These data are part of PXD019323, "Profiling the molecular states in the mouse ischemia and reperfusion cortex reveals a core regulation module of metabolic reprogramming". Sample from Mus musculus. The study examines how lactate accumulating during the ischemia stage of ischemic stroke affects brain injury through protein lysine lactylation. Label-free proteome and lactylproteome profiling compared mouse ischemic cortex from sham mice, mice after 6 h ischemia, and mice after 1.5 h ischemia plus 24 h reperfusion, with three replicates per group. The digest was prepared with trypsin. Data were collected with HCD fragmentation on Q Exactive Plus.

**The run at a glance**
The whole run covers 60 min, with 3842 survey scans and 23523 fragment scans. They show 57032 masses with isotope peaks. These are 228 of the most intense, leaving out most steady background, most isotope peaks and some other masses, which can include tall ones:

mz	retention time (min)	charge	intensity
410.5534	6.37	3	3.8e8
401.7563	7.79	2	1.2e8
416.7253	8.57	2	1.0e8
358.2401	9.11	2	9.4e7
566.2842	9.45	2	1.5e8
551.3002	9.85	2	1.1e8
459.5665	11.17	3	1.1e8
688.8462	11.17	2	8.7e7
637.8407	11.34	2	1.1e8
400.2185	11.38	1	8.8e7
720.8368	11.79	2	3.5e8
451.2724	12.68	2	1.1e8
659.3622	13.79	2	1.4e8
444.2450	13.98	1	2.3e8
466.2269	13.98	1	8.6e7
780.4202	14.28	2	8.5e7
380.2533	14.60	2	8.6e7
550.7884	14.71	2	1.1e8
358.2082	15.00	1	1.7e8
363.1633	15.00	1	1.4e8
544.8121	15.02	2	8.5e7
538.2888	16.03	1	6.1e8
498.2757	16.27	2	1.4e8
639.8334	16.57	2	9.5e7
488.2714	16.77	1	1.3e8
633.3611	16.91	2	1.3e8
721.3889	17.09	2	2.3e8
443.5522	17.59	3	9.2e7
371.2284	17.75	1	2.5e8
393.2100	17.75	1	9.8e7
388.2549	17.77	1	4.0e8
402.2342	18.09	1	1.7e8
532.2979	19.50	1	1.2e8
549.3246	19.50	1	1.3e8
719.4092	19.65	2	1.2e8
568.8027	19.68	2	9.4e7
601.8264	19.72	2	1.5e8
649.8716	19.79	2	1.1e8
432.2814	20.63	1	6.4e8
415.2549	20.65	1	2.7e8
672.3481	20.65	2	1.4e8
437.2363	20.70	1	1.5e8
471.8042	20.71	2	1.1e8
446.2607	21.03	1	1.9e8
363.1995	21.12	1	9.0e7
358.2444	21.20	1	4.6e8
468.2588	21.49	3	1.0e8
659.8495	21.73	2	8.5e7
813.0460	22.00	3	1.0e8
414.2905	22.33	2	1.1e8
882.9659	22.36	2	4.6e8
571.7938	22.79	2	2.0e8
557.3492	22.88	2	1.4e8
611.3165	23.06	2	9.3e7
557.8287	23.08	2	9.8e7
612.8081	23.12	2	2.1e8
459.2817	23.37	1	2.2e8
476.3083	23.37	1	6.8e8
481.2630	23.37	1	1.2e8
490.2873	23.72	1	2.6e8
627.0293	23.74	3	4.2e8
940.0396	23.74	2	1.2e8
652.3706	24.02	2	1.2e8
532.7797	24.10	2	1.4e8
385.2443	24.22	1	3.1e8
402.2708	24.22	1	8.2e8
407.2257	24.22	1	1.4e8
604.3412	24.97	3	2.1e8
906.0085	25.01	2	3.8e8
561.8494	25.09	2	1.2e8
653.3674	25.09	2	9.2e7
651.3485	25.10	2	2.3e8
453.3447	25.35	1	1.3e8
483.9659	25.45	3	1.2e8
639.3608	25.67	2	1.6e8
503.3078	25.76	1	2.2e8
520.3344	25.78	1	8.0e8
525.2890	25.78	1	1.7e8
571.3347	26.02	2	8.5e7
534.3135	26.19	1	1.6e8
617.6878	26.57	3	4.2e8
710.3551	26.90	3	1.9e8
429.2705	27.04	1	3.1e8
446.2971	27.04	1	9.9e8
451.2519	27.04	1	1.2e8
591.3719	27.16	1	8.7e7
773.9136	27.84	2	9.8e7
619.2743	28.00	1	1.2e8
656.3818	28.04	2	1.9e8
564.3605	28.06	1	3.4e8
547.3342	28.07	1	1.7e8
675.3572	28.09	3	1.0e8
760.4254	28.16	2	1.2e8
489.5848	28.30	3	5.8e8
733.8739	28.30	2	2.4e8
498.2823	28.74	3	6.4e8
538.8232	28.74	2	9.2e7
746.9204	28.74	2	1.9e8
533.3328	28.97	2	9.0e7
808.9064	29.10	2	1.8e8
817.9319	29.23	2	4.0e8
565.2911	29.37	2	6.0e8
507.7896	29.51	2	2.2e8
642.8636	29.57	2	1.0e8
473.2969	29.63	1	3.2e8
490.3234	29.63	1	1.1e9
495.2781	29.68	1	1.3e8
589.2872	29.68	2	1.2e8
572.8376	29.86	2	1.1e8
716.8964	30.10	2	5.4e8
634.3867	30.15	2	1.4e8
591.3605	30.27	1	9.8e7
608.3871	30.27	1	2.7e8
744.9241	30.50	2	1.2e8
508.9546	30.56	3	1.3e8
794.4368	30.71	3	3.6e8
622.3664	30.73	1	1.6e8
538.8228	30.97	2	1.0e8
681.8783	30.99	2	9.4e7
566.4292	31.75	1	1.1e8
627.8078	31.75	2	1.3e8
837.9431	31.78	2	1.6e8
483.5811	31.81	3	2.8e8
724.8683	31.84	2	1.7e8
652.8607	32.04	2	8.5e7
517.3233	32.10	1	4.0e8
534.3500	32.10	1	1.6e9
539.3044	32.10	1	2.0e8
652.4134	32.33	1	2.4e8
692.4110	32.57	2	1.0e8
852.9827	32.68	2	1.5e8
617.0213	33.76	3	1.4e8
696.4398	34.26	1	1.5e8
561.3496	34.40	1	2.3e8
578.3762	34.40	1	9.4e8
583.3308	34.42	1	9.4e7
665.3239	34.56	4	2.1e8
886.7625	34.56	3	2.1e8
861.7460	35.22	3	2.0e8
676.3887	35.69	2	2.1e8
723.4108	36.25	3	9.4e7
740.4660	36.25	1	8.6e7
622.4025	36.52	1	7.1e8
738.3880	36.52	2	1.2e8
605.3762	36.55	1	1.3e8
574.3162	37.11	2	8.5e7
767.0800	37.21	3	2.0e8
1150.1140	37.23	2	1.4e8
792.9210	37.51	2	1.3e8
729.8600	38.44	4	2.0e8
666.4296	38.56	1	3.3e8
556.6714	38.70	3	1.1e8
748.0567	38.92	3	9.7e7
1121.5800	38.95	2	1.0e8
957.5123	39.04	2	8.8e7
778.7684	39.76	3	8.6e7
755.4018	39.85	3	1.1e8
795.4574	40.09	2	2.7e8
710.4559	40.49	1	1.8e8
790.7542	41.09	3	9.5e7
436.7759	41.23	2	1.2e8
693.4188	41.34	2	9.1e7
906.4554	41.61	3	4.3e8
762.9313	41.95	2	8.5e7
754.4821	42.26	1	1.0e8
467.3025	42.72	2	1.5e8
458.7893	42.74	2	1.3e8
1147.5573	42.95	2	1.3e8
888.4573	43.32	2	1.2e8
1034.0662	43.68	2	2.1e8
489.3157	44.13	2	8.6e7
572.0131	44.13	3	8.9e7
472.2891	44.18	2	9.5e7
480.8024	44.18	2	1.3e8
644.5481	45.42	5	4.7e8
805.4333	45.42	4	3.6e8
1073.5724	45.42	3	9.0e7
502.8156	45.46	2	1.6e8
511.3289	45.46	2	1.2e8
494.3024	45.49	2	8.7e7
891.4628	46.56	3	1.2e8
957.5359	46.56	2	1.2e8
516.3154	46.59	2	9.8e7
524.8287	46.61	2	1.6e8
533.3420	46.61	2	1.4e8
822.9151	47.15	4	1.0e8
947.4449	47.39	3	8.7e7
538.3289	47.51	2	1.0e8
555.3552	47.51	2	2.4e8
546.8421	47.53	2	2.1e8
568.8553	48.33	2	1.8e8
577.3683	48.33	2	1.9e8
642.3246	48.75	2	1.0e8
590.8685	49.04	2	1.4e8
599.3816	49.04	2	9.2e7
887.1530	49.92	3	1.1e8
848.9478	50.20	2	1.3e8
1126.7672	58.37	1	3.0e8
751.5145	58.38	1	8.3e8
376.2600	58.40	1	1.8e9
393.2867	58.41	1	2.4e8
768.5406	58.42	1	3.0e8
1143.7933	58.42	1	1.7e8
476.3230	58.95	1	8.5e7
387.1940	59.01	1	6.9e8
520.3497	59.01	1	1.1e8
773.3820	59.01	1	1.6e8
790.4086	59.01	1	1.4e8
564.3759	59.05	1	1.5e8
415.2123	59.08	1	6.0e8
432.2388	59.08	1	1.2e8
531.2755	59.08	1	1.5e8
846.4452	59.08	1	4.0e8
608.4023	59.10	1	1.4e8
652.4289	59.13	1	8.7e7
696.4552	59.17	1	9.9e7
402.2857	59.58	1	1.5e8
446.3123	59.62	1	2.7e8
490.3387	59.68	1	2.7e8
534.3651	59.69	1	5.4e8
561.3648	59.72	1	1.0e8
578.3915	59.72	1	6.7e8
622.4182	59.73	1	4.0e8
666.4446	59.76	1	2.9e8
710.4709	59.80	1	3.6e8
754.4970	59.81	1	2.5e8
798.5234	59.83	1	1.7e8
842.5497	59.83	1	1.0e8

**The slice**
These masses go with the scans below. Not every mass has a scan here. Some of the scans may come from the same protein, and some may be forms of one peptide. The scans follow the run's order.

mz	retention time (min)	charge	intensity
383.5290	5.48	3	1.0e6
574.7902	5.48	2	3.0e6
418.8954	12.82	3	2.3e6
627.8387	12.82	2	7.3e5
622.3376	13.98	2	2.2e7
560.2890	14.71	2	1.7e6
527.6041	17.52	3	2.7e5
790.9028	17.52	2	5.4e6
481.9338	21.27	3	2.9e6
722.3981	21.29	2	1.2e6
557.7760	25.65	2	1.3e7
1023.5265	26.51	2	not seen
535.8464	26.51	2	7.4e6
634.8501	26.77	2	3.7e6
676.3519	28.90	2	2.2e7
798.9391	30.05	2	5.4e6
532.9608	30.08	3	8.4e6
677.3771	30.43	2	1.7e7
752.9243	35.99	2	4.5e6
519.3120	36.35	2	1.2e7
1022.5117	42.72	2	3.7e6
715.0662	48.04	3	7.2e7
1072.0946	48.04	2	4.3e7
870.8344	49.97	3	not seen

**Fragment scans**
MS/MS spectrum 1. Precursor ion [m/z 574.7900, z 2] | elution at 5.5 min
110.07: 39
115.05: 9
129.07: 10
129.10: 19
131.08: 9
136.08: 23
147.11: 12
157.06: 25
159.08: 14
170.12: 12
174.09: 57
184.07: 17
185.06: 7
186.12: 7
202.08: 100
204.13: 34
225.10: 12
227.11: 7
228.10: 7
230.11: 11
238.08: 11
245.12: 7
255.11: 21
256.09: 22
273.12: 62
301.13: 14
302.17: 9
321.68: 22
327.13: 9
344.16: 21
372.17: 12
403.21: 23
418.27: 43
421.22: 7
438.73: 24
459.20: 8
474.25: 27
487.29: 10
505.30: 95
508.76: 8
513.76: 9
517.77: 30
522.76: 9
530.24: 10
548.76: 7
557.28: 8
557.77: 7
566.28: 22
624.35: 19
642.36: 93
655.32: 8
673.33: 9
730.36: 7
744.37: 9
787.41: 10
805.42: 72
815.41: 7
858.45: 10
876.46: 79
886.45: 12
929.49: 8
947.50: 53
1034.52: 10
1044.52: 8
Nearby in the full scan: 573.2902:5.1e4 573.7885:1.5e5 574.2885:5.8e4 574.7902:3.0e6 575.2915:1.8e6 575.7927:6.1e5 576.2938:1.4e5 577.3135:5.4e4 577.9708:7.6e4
Plausible peptides:
* NSAAYHSK[+86.0368]GK, strong, 90%
Source protein: BAR/IMD domain-containing adapter protein 2 (Baiap2, Q8BKX1)
Assignments: b2 = 202.08, y4 = 505.30, y5 = 642.36, y7 = 876.46, y6 = 805.42, b3 = 273.12, a2 = 174.09, y8 = 947.50, y3 = 418.27, immonium H = 110.07, y2 = 204.13, y9++ = 517.77, y8++ = 474.25, y7++ = 438.73, y6++ = 403.21, immonium Y = 136.08, b3-NH3 = 256.09, precursor-NH3++ = 566.28, y5++ = 321.68, b4 = 344.16, b3-H2O = 255.11, y5-H2O = 624.35, y1-H2O = 129.10, b2-H2O = 184.07, int. SA = 159.08, int. YH = 301.13, int. HS = 225.10, int. AYH = 372.17, y1 = 147.11, int. SAA = 230.11, y9 = 1034.52, y4-H2O = 487.29, y7-H2O = 858.45, y6-H2O = 787.41, int. SA-CO = 131.08, b4-NH3 = 327.13, int. SK[+86.0368] = 302.17, y9-H2O++ = 508.76, int. AYHS = 459.20, y8-H2O = 929.49, b2-NH3 = 185.06, a3 = 245.12, y2-H2O = 186.12

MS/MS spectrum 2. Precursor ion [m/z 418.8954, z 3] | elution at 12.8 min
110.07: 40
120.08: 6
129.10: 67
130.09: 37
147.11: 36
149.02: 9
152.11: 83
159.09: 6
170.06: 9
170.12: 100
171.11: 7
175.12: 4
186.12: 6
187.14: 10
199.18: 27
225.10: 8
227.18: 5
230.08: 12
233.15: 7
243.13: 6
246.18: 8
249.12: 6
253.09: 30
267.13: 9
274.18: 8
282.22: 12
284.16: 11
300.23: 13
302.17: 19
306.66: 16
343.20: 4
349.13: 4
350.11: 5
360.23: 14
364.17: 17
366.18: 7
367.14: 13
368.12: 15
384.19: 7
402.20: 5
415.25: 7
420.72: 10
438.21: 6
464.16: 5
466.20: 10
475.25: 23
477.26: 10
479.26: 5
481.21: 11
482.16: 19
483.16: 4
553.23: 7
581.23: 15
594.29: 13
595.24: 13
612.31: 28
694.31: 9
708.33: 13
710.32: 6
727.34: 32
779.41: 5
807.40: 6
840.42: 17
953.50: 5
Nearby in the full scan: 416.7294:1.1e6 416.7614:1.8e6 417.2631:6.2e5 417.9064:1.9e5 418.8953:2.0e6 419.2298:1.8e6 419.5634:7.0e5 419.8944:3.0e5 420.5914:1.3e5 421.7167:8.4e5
Plausible peptides:
* SK[+86.0368]LLDHDNVK, strong, 90%
Source protein: Ganglioside-induced differentiation-associated protein 1 (Gdap1, O88741)
Assignments: y1-H2O = 129.10, immonium H = 110.07, y1-NH3 = 130.09, y1 = 147.11, y6 = 727.34, y5 = 612.31, y4 = 475.25, int. DHDN = 482.16, b2 = 302.17, y7 = 840.42, y6++ = 364.17, y5++ = 306.66, int. DHD = 368.12, y3 = 360.23, int. HDN = 367.14, int. LDHD = 481.21, b2-H2O = 284.16, int. HDNV = 466.20, y7++ = 420.72, y8++ = 477.26, y2 = 246.18, a2 = 274.18, int. LDH = 366.18, b3 = 415.25, y8 = 953.50, int. LLDH = 479.26, y3-NH3 = 343.20

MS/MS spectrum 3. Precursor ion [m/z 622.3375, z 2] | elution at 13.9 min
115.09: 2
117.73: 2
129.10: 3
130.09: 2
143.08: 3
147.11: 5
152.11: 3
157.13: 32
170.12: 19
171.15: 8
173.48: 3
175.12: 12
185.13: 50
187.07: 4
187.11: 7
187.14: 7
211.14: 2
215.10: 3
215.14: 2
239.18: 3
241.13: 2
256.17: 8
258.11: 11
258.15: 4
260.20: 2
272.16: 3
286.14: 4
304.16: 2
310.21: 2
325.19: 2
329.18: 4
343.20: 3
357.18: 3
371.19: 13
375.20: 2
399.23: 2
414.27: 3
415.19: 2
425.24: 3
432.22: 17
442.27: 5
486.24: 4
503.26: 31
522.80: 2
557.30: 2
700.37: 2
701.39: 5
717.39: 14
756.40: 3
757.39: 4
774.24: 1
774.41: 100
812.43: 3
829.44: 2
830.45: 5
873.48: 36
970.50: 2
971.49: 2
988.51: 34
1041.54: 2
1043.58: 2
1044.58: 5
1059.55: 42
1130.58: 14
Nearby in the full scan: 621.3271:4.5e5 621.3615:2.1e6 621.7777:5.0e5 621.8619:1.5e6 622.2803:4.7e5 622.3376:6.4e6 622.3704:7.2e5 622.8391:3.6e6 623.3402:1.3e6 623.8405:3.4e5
Plausible peptides:
* LAADVGK[+86.0368]AGAER, strong, 90%
Source protein: ADP/ATP translocase 2 (Slc25a5, P51881)
Assignments: y7 = 774.41, b2 = 185.13, y10 = 1059.55, y8 = 873.48, y9 = 988.51, a2 = 157.13, y5 = 503.26, y4 = 432.22, y11 = 1130.58, y6 = 717.39, b4 = 371.19, y1 = 175.12, int. AAD = 258.11, b3 = 256.17, int. DV-CO = 187.11, int. VGK[+86.0368]A = 442.27, y5-NH3 = 486.24, int. ADV = 286.14, y7-NH3 = 757.39, int. AD = 187.07, y7-H2O = 756.40, int. AADV = 357.18, int. GK[+86.0368] = 272.16, a4 = 343.20, int. AA = 143.08, int. DV = 215.10, y3 = 375.20, y2 = 304.16, y9-NH3 = 971.49, y9-H2O = 970.50, y10-H2O = 1041.54, y4-NH3 = 415.19, y6-NH3 = 700.37, int. AA-CO = 115.09

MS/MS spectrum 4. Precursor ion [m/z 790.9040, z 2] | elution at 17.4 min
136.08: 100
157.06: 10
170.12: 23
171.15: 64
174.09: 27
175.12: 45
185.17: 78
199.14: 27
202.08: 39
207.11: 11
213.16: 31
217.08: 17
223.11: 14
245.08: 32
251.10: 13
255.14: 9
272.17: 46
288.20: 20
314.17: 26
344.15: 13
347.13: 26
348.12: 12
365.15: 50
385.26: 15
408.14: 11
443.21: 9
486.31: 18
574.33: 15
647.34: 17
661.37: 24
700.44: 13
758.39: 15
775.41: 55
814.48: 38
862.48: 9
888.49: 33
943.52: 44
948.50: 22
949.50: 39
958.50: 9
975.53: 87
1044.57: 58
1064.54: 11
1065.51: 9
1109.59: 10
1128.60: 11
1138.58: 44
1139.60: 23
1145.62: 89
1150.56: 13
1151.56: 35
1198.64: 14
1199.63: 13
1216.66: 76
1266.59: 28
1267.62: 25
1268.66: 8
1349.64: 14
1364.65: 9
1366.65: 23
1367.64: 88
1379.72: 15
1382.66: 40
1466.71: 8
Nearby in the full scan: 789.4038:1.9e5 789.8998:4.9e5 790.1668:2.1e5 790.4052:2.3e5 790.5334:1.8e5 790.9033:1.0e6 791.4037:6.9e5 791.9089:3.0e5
Plausible peptides:
* NSYATTENK[+86.0368]TLPR, strong, 90%
Source protein: BAR/IMD domain-containing adapter protein 2 (Baiap2, Q8BKX1)
Assignments: immonium Y = 136.08, y9 = 1145.62, y10 = 1216.66, y8 = 1044.57, b3 = 365.15, y2 = 272.17, y1 = 175.12, y7 = 943.52, b2 = 202.08, y6 = 814.48, a2 = 174.09, b3-H2O = 347.13, y4 = 486.31, y11 = 1379.72, y3 = 385.26, y10-H2O = 1198.64, int. SY-CO = 223.11, y10-NH3 = 1199.63, y5 = 700.44, int. SY = 251.10, b3-NH3 = 348.12, y9-NH3 = 1128.60, y2-NH3 = 255.14

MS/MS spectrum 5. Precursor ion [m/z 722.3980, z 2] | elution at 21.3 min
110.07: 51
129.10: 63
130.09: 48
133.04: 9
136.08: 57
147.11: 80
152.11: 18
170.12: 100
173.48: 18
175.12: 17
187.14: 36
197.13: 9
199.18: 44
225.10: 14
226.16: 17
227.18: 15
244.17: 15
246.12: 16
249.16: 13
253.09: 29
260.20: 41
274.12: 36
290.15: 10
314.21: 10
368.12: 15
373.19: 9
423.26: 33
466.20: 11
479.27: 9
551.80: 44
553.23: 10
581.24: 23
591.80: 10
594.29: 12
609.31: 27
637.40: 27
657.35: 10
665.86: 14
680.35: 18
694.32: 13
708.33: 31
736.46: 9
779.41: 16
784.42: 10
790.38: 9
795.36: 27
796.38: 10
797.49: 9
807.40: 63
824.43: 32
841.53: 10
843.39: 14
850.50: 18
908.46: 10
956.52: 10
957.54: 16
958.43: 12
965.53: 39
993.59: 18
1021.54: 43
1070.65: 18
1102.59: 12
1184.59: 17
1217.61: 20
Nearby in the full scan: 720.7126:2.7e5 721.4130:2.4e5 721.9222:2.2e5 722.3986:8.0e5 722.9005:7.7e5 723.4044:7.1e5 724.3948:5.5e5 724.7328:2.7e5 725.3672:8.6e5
Plausible peptides:
* LLDHDNVK[+86.0368]YLK, strong, 90%
Source protein: Ganglioside-induced differentiation-associated protein 1 (Gdap1, O88741)
Assignments: y1 = 147.11, y1-H2O = 129.10, b7 = 807.40, immonium Y = 136.08, immonium H = 110.07, y1-NH3 = 130.09, a2 = 199.18, y8++ = 551.80, b8 = 1021.54, y2 = 260.20, y7 = 965.53, y3 = 423.26, b6 = 708.33, int. DH = 253.09, y4 = 637.40, y9++ = 609.31, y9 = 1217.61, y6 = 850.50, b9 = 1184.59, a7 = 779.41, int. DHD = 368.12, b2 = 227.18, int. DH-CO = 225.10, y10++ = 665.86, b5 = 594.29, y8 = 1102.59, int. HDNV = 466.20, y10-NH3++ = 657.35, a3 = 314.21, b4 = 479.27, y5 = 736.46, b7-NH3 = 790.38

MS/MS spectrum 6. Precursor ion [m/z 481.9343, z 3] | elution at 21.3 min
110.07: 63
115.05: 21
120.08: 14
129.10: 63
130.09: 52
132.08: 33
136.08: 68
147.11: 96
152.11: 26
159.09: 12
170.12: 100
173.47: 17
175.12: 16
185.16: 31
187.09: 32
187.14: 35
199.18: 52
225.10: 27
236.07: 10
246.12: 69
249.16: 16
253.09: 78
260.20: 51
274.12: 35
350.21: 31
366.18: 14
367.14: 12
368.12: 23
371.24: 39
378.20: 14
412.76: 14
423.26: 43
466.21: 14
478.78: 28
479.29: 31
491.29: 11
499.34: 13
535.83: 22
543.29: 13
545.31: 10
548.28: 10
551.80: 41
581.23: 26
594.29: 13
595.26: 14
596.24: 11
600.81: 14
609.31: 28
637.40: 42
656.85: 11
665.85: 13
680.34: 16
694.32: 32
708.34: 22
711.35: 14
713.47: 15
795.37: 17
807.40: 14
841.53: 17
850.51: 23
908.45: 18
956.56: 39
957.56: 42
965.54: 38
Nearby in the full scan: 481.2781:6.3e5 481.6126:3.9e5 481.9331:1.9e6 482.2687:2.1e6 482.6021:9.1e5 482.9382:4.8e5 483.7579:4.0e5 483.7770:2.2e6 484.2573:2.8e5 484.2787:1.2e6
The same neutral mass as scan 5, at another charge and at about the same time. Recurring here: that scan's y2, y3, y4, y6, y7, y8++, y9++ and y10++.
Plausible peptides:
* LLDHDNVK[+86.0368]YLK, strong, 90%
Source protein: Ganglioside-induced differentiation-associated protein 1 (Gdap1, O88741)
Assignments: y1 = 147.11, immonium Y = 136.08, immonium H = 110.07, y1-H2O = 129.10, a2 = 199.18, y1-NH3 = 130.09, y2 = 260.20, y3 = 423.26, y4 = 637.40, y8++ = 551.80, y7 = 965.54, y9++ = 609.31, int. DHD = 368.12, y6 = 850.51, b6 = 708.34, a6 = 680.34, b7 = 807.40, int. LDH = 366.18, y8-NH3++ = 543.29, y10++ = 665.85, b5 = 594.29, int. HDN = 367.14, int. K[+86.0368]YL = 491.29, y10-H2O++ = 656.85

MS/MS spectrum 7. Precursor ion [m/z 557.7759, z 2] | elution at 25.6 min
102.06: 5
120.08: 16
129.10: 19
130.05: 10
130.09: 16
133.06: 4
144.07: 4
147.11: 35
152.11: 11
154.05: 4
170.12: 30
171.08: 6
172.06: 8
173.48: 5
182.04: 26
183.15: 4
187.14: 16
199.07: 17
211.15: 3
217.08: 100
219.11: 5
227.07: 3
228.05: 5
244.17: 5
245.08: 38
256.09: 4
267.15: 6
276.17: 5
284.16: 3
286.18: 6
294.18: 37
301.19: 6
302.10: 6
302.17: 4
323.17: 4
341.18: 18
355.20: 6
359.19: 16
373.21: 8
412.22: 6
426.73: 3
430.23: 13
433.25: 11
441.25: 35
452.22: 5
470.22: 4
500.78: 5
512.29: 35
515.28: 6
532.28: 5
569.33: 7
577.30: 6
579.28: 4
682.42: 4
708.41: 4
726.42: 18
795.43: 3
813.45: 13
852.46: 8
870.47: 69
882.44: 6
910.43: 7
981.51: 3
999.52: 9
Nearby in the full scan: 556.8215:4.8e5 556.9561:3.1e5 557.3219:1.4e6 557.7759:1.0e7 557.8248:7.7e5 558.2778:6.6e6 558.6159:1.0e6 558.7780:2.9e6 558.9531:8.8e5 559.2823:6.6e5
Plausible peptides:
* DEGSK[+86.0368]AFFK, strong, 90%
Source protein: ADP/ATP translocase 2 (Slc25a5, P51881)
Assignments: a2 = 217.08, y7 = 870.47, b2 = 245.08, y2 = 294.18, y4 = 512.29, y3 = 441.25, y1 = 147.11, y1-H2O = 129.10, int. GSK[+86.0368]-H2O = 341.18, y5 = 726.42, immonium F = 120.08, int. GSK[+86.0368] = 359.19, y1-NH3 = 130.09, y6 = 813.45, int. GSK[+86.0368]A = 430.23, int. K[+86.0368]AF = 433.25, y8 = 999.52, int. SK[+86.0368]A = 373.21, y7-H2O = 852.46, int. K[+86.0368]A = 286.18, b3 = 302.10, y5-NH3++ = 355.20, y2-H2O = 276.17, immonium E = 102.06, int. AF = 219.11, int. SK[+86.0368] = 302.17, y7-H2O++ = 426.73, int. SK[+86.0368]-H2O = 284.16, b2-H2O = 227.07, y8-H2O = 981.51

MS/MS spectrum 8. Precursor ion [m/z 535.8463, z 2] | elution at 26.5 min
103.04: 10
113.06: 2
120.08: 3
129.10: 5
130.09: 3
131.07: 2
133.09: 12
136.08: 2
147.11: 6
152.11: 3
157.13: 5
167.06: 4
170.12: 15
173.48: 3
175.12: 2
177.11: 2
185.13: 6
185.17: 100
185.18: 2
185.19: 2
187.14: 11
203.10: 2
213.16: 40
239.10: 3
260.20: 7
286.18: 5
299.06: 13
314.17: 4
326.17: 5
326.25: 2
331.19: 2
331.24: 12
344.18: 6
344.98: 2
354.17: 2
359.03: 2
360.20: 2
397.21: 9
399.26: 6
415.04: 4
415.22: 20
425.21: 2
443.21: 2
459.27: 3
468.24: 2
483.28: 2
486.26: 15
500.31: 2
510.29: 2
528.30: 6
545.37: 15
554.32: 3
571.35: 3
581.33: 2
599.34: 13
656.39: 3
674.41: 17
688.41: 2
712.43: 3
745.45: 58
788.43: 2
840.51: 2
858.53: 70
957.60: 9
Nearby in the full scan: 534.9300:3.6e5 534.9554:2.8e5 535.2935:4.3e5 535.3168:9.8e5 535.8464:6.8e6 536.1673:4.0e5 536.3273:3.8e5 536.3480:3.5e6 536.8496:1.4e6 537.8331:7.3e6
Plausible peptides:
* LVIAEK[+86.0368]ALK, strong, 90%
Source protein: Ganglioside-induced differentiation-associated protein 1 (Gdap1, O88741)
Assignments: a2 = 185.17, y7 = 858.53, y6 = 745.45, b2 = 213.16, int. AEK[+86.0368] = 415.22, y5 = 674.41, int. AEK[+86.0368]A = 486.26, y4 = 545.37, y3 = 331.24, y8 = 957.60, int. AEK[+86.0368]-H2O = 397.21, y2 = 260.20, int. EK[+86.0368] = 344.18, int. IAEK[+86.0368] = 528.30, int. K[+86.0368]AL = 399.26, y1 = 147.11, int. IA = 185.13, int. IA-CO = 157.13, y1-H2O = 129.10, int. EK[+86.0368]-H2O = 326.17, int. K[+86.0368]A = 286.18, int. IAE = 314.17, y5-H2O = 656.39, y1-NH3 = 130.09, b3 = 326.25

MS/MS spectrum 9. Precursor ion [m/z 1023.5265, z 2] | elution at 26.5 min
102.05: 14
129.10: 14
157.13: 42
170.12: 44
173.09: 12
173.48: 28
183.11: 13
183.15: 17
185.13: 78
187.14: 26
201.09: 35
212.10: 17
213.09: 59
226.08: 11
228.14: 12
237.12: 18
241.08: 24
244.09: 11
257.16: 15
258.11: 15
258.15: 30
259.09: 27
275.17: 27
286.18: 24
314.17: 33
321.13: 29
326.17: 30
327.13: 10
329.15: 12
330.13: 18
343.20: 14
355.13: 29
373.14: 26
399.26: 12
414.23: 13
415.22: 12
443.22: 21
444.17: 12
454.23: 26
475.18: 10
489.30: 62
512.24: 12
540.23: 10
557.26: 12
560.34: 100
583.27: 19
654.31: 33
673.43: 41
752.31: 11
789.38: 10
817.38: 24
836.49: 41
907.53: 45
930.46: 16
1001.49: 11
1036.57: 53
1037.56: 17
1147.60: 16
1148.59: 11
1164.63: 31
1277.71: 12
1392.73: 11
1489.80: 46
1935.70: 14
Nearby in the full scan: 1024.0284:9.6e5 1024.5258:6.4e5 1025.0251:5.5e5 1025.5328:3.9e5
Plausible peptides:
* LAEENPDLQEAYIAK[+86.0368]QK, strong, 90%
Source protein: Ganglioside-induced differentiation-associated protein 1 (Gdap1, O88741)
Assignments: y4 = 560.34, b2 = 185.13, y3 = 489.30, int. PD = 213.09, y8 = 1036.57, y12 = 1489.80, y7 = 907.53, a2 = 157.13, y6 = 836.49, y5 = 673.43, int. AE = 201.09, b3 = 314.17, b6 = 654.31, y9 = 1164.63, int. PDL = 326.17, y2-NH3 = 258.15, int. EEN-H2O = 355.13, int. EE = 259.09, y2 = 275.17, int. EEN = 373.14, int. PDLQ = 454.23, int. EE-H2O = 241.08, a3 = 286.18, b4 = 443.22, int. PDLQE = 583.27, int. AEE = 330.13, int. NP = 212.10, y9-NH3 = 1147.60, int. QE = 258.11, y2-H2O = 257.16, y1-H2O = 129.10, int. K[+86.0368]Q = 343.20, immonium E = 102.05, int. AK[+86.0368]Q = 414.23, int. AE-CO = 173.09, int. IAK[+86.0368] = 399.26, int. AEEN = 444.17, y10 = 1277.71, int. QEA = 329.15, a4 = 415.22, b5 = 557.26, int. EN-H2O = 226.08, b7-NH3 = 752.31, y11 = 1392.73, int. EN = 244.09, int. NPD = 327.13, b5-NH3 = 540.23

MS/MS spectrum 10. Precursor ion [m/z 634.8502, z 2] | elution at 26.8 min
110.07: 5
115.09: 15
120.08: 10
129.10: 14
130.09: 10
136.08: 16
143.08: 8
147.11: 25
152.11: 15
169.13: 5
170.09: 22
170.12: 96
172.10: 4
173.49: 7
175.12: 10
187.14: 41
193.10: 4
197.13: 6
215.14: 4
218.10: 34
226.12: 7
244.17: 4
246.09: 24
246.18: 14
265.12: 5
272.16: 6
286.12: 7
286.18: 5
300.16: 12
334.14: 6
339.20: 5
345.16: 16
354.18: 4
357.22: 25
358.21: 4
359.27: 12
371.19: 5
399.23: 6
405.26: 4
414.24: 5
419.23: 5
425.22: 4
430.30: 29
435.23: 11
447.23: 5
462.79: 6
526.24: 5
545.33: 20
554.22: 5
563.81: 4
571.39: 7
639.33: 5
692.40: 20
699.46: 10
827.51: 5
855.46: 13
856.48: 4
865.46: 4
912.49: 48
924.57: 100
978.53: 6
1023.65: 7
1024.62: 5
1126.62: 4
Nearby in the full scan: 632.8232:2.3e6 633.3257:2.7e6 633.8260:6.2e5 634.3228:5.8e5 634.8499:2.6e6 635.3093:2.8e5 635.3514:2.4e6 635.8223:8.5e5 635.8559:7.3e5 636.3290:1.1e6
Plausible peptides:
* AAK[+86.0368]GYFDALVK, strong, 90%
Source protein: BAR/IMD domain-containing adapter protein 2 (Baiap2, Q8BKX1)
Assignments: y8 = 912.49, y4 = 430.30, y1 = 147.11, b3 = 357.22, y5 = 545.33, y6 = 692.40, immonium Y = 136.08, a2 = 115.09, y2 = 246.18, y1-H2O = 129.10, y7 = 855.46, int. DAL = 300.16, y3 = 359.27, int. K[+86.0368]GY = 435.23, y1-NH3 = 130.09, immonium F = 120.08, b2 = 143.08, int. FDA = 334.14, int. DALV = 399.23, int. FDAL = 447.23, y7-H2O++ = 419.23, b4 = 414.24, b3-H2O = 339.20, b6-NH3++ = 354.18, y9 = 1126.62, y9++ = 563.81

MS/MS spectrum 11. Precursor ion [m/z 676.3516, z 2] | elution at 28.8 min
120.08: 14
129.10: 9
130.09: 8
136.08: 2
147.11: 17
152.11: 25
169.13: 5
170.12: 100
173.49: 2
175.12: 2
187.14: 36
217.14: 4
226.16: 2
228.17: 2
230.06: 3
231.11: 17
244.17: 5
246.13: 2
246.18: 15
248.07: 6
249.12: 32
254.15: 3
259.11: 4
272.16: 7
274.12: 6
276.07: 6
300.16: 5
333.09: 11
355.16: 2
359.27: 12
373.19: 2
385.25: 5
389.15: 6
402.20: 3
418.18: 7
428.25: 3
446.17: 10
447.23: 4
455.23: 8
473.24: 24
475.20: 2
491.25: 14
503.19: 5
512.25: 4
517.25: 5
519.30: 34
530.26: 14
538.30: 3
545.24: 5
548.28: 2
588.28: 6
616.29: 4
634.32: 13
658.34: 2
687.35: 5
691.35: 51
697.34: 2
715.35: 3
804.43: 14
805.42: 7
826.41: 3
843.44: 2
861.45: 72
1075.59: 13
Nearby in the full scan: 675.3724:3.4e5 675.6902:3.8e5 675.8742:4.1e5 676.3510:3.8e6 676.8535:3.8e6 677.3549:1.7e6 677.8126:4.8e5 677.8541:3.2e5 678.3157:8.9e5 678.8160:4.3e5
Plausible peptides:
* EFK[+86.0368]GLGDC[+57.0215]LVK, strong, 90%
Source protein: ADP/ATP translocase 2 (Slc25a5, P51881)
Assignments: y8 = 861.45, y6 = 691.35, y4 = 519.30, a2 = 249.12, b3-H2O = 473.24, y1 = 147.11, y2 = 246.18, b3 = 491.25, b4-H2O = 530.26, immonium F = 120.08, y7 = 804.43, y5 = 634.32, y9 = 1075.59, y3 = 359.27, int. GDC[+57.0215] = 333.09, int. LGDC[+57.0215] = 446.17, y1-H2O = 129.10, y1-NH3 = 130.09, int. K[+86.0368]G = 272.16, int. DC[+57.0215]-CO = 248.07, int. DC[+57.0215]L = 389.15, int. DC[+57.0215] = 276.07, int. C[+57.0215]L = 274.12, int. K[+86.0368]G-CO = 244.17, int. K[+86.0368]GL = 385.25, b2-H2O = 259.11, y9++ = 538.30, int. C[+57.0215]L-CO = 246.13, b4 = 548.28, y8-H2O = 843.44, int. C[+57.0215]LV = 373.19, y2-H2O = 228.17

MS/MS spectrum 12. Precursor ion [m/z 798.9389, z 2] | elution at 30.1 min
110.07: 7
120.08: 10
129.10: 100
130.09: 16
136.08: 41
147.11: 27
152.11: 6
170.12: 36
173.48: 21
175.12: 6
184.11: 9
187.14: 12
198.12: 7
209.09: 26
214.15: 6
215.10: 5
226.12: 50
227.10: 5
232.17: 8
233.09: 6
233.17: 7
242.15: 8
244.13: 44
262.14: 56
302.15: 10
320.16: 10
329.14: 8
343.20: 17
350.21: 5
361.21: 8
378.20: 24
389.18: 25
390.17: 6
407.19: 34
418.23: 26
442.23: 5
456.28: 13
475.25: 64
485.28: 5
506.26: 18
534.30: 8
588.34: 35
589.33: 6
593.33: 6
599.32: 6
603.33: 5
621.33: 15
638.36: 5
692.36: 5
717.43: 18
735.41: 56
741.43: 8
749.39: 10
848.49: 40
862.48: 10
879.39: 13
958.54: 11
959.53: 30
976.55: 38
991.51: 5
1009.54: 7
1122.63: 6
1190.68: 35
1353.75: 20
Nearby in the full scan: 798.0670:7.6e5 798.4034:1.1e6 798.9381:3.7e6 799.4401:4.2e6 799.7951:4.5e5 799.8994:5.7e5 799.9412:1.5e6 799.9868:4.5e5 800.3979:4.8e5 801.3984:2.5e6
Plausible peptides:
* DKYK[+86.0368]QIFLGGVDK, strong, 90%
Source protein: ADP/ATP translocase 2 (Slc25a5, P51881)
Assignments: y1-H2O = 129.10, y5 = 475.25, y2 = 262.14, y7 = 735.41, b2-H2O = 226.12, b2 = 244.13, immonium Y = 136.08, y8 = 848.49, y9 = 976.55, y10 = 1190.68, y6 = 588.34, b3 = 407.19, y9-NH3 = 959.53, y1 = 147.11, y4 = 418.23, b3-H2O = 389.18, int. YK[+86.0368] = 378.20, y11 = 1353.75, y3-H2O = 343.20, y1-NH3 = 130.09, b4 = 621.33, int. K[+86.0368]QI = 456.28, y9-H2O = 958.54, immonium F = 120.08, b6 = 862.48, b5 = 749.39, y3 = 361.21, y12++ = 741.43, int. QI = 242.15, int. GGVD = 329.14, b7 = 1009.54, int. QI-CO = 214.15, b8 = 1122.63, a4 = 593.33, b3-NH3 = 390.17, int. VD = 215.10, int. YK[+86.0368]-CO = 350.21, b2-NH3 = 227.10

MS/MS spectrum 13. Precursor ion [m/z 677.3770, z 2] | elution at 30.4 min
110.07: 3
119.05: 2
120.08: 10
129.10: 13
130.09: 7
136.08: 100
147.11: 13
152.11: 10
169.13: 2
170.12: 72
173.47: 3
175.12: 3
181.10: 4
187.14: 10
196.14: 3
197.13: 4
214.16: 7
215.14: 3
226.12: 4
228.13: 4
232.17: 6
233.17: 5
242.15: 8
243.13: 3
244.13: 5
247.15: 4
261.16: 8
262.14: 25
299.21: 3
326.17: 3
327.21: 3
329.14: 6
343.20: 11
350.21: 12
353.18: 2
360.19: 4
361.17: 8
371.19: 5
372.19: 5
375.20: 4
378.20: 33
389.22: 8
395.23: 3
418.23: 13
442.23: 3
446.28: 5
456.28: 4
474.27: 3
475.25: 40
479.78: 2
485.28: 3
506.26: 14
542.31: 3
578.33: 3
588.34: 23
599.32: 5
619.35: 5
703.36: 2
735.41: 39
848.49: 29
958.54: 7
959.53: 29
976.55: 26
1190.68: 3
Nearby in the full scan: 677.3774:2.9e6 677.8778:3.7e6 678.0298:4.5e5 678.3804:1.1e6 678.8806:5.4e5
Relative to scan 12, this peptide measures about 243.12 Da lighter. Shared peaks include that scan's y2, y4, y5, y6, y7, y8, y9 and y10. Shifted by that mass: scan 12's b4 to 378.20 (b2 here), b5 to 506.26 (b3 here).
Plausible peptides:
* YK[+86.0368]QIFLGGVDK, strong, 90%
Source protein: ADP/ATP translocase 2 (Slc25a5, P51881)
Assignments: immonium Y = 136.08, y5 = 475.25, y7 = 735.41, b2 = 378.20, y8 = 848.49, y9-NH3 = 959.53, y9 = 976.55, y2 = 262.14, y6 = 588.34, b3 = 506.26, y1-H2O = 129.10, y4 = 418.23, y1 = 147.11, a2 = 350.21, y3-H2O = 343.20, immonium F = 120.08, int. QI = 242.15, int. QIF = 389.22, int. IF = 261.16, y9-H2O = 958.54, int. QI-CO = 214.16, y1-NH3 = 130.09, int. GGVD = 329.14, y2-H2O = 244.13, int. IF-CO = 233.17, b2-H2O = 360.19, int. LGG = 228.13, int. FLGG = 375.20, int. K[+86.0368]QI = 456.28, y10 = 1190.68, int. LGGV = 327.21, y9-H2O++ = 479.78

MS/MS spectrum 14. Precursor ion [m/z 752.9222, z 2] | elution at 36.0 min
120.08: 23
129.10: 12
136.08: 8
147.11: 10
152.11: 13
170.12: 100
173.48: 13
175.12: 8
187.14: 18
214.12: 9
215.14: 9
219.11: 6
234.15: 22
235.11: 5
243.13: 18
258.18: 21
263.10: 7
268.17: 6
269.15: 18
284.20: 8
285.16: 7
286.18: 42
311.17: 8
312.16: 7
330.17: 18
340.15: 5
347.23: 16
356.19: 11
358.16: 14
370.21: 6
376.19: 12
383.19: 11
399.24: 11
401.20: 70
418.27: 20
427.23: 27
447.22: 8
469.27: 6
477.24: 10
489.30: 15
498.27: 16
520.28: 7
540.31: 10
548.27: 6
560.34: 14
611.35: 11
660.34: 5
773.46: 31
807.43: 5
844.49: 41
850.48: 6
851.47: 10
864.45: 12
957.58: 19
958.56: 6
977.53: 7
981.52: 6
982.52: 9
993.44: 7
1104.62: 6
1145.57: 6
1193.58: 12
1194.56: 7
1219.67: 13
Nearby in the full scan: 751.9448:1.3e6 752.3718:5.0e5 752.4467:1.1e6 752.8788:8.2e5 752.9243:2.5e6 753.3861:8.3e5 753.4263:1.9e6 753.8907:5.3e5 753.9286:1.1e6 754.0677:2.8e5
Plausible peptides:
* AK[+86.0368]DFLAGGVAAAISK, strong, 90%
Source protein: ADP/ATP translocase 2 (Slc25a5, P51881)
Assignments: b3 = 401.20, b2 = 286.18, y10 = 844.49, y9 = 773.46, immonium F = 120.08, y2 = 234.15, a2 = 258.18, y4 = 418.27, y11 = 957.58, b2-NH3 = 269.15, int. K[+86.0368]D = 330.17, y3 = 347.23, y5 = 489.30, y6 = 560.34, y13 = 1219.67, y1-H2O = 129.10, int. DFL = 376.19, b3-H2O = 383.19, y1 = 147.11, int. K[+86.0368]DF = 477.24, int. GGV = 214.12, int. DFLA = 447.22, int. AGGV = 285.16, int. DF = 263.10, a4 = 520.28, b4 = 548.27, b2-H2O = 268.17, int. DF-CO = 235.11

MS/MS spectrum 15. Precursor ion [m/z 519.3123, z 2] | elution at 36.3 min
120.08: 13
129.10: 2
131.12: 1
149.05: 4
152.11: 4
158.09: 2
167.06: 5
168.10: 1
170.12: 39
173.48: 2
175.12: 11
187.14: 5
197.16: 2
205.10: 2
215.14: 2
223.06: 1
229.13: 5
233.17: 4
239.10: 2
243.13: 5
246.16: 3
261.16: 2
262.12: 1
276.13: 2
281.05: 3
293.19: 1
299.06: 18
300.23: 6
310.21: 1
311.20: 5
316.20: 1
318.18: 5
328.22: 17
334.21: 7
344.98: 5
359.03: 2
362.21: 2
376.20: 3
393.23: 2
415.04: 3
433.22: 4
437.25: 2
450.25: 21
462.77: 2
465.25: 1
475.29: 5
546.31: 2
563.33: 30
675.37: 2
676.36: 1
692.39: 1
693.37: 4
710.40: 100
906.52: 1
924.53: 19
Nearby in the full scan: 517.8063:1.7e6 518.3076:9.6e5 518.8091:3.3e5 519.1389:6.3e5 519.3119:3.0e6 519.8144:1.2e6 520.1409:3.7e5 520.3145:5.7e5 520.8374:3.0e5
Plausible peptides:
* LK[+86.0368]FLGFAR, strong, 90%
Source protein: Ganglioside-induced differentiation-associated protein 1 (Gdap1, O88741)
Assignments: y6 = 710.40, y5 = 563.33, y4 = 450.25, y7 = 924.53, b2 = 328.22, immonium F = 120.08, y1 = 175.12, int. K[+86.0368]F-CO = 334.21, a2 = 300.23, b3 = 475.29, b2-NH3 = 311.20, y2-NH3 = 229.13, int. FLG = 318.18, y6-NH3 = 693.37, y4-NH3 = 433.22, int. FL-CO = 233.17, y2 = 246.16, y3-NH3 = 376.20, int. FL = 261.16, int. K[+86.0368]F = 362.21, y1-NH3 = 158.09, y5-NH3 = 546.31, y7++ = 462.77, y3 = 393.23, int. GFA = 276.13, int. GF = 205.10, b2-H2O = 310.21, int. FLGF = 465.25

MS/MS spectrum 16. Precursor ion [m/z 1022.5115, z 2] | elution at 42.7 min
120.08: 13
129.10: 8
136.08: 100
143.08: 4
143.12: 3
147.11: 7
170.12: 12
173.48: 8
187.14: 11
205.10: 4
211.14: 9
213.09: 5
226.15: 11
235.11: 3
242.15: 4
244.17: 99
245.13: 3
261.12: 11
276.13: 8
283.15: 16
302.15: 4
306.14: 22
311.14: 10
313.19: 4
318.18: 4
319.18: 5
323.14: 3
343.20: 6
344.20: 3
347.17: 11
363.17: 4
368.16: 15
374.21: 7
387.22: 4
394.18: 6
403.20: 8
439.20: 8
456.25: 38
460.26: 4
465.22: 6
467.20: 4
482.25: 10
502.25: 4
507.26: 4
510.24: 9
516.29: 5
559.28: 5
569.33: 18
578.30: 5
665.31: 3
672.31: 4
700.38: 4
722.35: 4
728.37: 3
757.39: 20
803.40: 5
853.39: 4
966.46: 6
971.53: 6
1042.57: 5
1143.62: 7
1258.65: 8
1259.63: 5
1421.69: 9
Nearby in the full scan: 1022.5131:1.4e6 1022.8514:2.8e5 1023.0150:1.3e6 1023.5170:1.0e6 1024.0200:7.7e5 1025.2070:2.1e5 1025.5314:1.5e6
Plausible peptides:
* AAYFGIYDTAK[+86.0368]GMLPDPK, strong, 90%
Source protein: ADP/ATP translocase 2 (Slc25a5, P51881)
Assignments: immonium Y = 136.08, y2 = 244.17, y4 = 456.25, b3 = 306.14, y7 = 757.39, y5 = 569.33, int. YF-CO = 283.15, int. YFG = 368.16, immonium F = 120.08, y2-H2O = 226.15, int. YF = 311.14, int. LP = 211.14, b5 = 510.24, y12 = 1421.69, int. AYFG = 439.20, y11 = 1258.65, y1-H2O = 129.10, int. K[+86.0368]GM = 403.20, y1 = 147.11, y10 = 1143.62, y8 = 971.53, int. AK[+86.0368]G = 343.20, int. PD = 213.09, y9 = 1042.57, int. FGI = 318.18, int. DTAK[+86.0368] = 502.25, int. FG = 205.10, int. GML = 302.15, int. TAK[+86.0368] = 387.22, y6 = 700.38, b2 = 143.08, int. AY = 235.11, int. ML = 245.13

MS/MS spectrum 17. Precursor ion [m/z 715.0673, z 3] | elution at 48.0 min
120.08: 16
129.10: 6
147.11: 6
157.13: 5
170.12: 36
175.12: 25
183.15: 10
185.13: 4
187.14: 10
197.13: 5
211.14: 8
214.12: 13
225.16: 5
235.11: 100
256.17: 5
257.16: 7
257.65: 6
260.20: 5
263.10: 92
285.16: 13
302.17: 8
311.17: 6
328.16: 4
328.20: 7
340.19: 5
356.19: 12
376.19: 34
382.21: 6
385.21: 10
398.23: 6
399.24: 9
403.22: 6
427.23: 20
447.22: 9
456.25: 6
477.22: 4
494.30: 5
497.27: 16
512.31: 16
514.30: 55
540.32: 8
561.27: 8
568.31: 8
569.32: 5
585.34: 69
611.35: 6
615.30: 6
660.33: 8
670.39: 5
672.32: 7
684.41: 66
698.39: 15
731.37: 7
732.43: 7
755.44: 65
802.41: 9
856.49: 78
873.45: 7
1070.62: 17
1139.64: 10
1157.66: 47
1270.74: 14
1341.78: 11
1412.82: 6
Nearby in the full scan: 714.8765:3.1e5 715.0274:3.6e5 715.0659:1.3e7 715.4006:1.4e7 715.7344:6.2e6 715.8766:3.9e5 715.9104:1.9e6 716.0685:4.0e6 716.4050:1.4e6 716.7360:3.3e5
Plausible peptides:
* DFLAGGVAAAISK[+86.0368]TAVAPIER, strong, 90%
Source protein: ADP/ATP translocase 2 (Slc25a5, P51881)
Assignments: a2 = 235.11, b2 = 263.10, y8 = 856.49, y5 = 585.34, y6 = 684.41, y7 = 755.44, y4 = 514.30, y10 = 1157.66, b3 = 376.19, y1 = 175.12, y9 = 1070.62, y4-NH3 = 497.27, immonium F = 120.08, y11 = 1270.74, int. GGV = 214.12, int. AGGV = 285.16, y12 = 1341.78, y10-H2O = 1139.64, int. SK[+86.0368]T-H2O = 385.21, int. PI-CO = 183.15, b9 = 802.41, b4 = 447.22, int. SK[+86.0368] = 302.17, y5-NH3 = 568.31, int. PI = 211.14, b7 = 660.33, b6 = 561.27, b10 = 873.45, b8 = 731.37, int. SK[+86.0368]T = 403.22, y13 = 1412.82, y4++ = 257.65, int. AAI = 256.17, int. PIE = 340.19, int. LA-CO = 157.13, int. LA = 185.13

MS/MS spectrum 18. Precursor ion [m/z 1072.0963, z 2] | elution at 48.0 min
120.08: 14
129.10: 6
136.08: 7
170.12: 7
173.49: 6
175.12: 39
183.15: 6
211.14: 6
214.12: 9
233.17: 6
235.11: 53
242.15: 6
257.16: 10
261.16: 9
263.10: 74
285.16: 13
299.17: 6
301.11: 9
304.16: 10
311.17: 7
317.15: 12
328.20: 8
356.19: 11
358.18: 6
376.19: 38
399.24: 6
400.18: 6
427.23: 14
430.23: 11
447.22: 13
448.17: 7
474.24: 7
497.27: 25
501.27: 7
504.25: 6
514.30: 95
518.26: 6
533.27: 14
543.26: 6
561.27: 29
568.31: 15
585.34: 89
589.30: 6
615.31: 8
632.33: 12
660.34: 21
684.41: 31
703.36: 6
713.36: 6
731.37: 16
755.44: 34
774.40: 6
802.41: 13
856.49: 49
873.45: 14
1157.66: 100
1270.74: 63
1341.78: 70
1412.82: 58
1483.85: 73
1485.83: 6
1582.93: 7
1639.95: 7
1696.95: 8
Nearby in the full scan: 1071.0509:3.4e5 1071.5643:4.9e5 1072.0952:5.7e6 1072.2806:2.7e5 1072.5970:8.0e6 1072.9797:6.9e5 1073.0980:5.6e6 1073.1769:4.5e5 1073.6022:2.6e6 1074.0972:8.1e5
The same neutral mass as scan 17, in a different charge state and at about the same time. The peaks in common include that scan's y5, y6, y7, y8, y10, y11, y12 and y13.
Plausible peptides:
* DFLAGGVAAAISK[+86.0368]TAVAPIER, strong, 90%
Source protein: ADP/ATP translocase 2 (Slc25a5, P51881)
Assignments: y10 = 1157.66, y4 = 514.30, y5 = 585.34, b2 = 263.10, y14 = 1483.85, y12 = 1341.78, y11 = 1270.74, y13 = 1412.82, a2 = 235.11, y8 = 856.49, y1 = 175.12, b3 = 376.19, y7 = 755.44, y6 = 684.41, b6 = 561.27, y4-NH3 = 497.27, b7 = 660.34, b8 = 731.37, y5-NH3 = 568.31, immonium F = 120.08, a6 = 533.27, b10 = 873.45, int. AGGV = 285.16, b9 = 802.41, b4 = 447.22, y2 = 304.16, int. GGV = 214.12, int. FL = 261.16, y17 = 1696.95, y15 = 1582.93, y16 = 1639.95, int. PI-CO = 183.15, int. LAGG = 299.17, int. PI = 211.14, b5 = 504.25, int. FL-CO = 233.17, b8-H2O = 713.36, int. LAG = 242.15, b3-H2O = 358.18, b6-H2O = 543.26

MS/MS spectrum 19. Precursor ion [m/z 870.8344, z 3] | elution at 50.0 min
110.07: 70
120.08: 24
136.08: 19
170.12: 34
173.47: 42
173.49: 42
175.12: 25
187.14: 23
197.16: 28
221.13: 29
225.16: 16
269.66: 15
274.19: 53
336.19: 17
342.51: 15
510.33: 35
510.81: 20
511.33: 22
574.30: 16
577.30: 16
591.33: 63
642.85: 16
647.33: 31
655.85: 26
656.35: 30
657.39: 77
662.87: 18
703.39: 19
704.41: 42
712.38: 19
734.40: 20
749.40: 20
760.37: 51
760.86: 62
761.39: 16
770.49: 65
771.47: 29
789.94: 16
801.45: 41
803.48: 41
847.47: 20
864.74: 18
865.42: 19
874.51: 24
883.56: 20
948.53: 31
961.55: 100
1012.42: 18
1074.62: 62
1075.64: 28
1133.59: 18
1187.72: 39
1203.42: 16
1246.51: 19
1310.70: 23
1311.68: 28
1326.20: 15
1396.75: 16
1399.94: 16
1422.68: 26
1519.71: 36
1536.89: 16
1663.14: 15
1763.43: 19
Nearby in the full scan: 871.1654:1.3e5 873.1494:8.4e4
Plausible peptides:
* TFNK[+86.0368]VLGHVNNILISAVLPTAFR, weak, 40%
Source protein: Ganglioside-induced differentiation-associated protein 1 (Gdap1, O88741), if the peptide is right
Assignments: y9 = 961.55, immonium H = 110.07, y5 = 591.33, y10 = 1074.62, y6 = 704.41, y7 = 803.48, y11 = 1187.72, b11-NH3++ = 647.33, b11++ M+1 = 656.35, a2 = 221.13, b11++ = 655.85, y1 = 175.12, y8 = 874.51, immonium F = 120.08, b11 = 1310.70, b12++ = 712.38, b12-H2O++ = 703.39, y5-NH3 = 574.30, b4 = 577.30

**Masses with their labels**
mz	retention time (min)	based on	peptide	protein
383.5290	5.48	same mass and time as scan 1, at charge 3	NSAAYHSK[+86.0368]GK	Baiap2
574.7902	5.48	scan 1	NSAAYHSK[+86.0368]GK	Baiap2
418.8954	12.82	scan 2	SK[+86.0368]LLDHDNVK	Gdap1
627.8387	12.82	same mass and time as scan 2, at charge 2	SK[+86.0368]LLDHDNVK	Gdap1
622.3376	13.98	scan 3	LAADVGK[+86.0368]AGAER	Slc25a5
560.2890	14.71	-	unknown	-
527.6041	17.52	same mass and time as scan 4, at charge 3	NSYATTENK[+86.0368]TLPR	Baiap2
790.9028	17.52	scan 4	NSYATTENK[+86.0368]TLPR	Baiap2
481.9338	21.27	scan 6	LLDHDNVK[+86.0368]YLK	Gdap1
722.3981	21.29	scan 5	LLDHDNVK[+86.0368]YLK	Gdap1
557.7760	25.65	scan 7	DEGSK[+86.0368]AFFK	Slc25a5
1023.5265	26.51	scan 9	LAEENPDLQEAYIAK[+86.0368]QK	Gdap1
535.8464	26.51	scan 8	LVIAEK[+86.0368]ALK	Gdap1
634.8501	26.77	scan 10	AAK[+86.0368]GYFDALVK	Baiap2
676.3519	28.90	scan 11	EFK[+86.0368]GLGDC[+57.0215]LVK	Slc25a5
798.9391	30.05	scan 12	DKYK[+86.0368]QIFLGGVDK	Slc25a5
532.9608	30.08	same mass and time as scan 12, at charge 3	DKYK[+86.0368]QIFLGGVDK	Slc25a5
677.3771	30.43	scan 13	YK[+86.0368]QIFLGGVDK	Slc25a5
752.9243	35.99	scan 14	AK[+86.0368]DFLAGGVAAAISK	Slc25a5
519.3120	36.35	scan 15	LK[+86.0368]FLGFAR	Gdap1
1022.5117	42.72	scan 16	AAYFGIYDTAK[+86.0368]GMLPDPK	Slc25a5
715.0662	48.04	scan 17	DFLAGGVAAAISK[+86.0368]TAVAPIER	Slc25a5
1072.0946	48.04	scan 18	DFLAGGVAAAISK[+86.0368]TAVAPIER	Slc25a5
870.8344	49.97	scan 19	TFNK[+86.0368]VLGHVNNILISAVLPTAFR (only a guess)	Gdap1, if the peptide is right

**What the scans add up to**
- Scans 1, 4 and 10: 3 peptides of BAR/IMD domain-containing adapter protein 2 (Baiap2, Q8BKX1). These scans cover residues 48-58, 207-216 and 352-364 of its 535 residues.
- Scans 2, 5, 6, 8, 9 and 15: 5 peptides of Ganglioside-induced differentiation-associated protein 1 (Gdap1, O88741). These scans cover residues 42-50, 174-190, 194-206 and 258-265 of its 358 residues. Scan 19 may belong here too.
- Scans 3, 7, 11, 12, 13, 14, 16, 17 and 18: 8 peptides of ADP/ATP translocase 2 (Slc25a5, P51881). These scans cover residues 9-31, 93-105, 141-163, 189-206 and 264-272 of its 298 residues.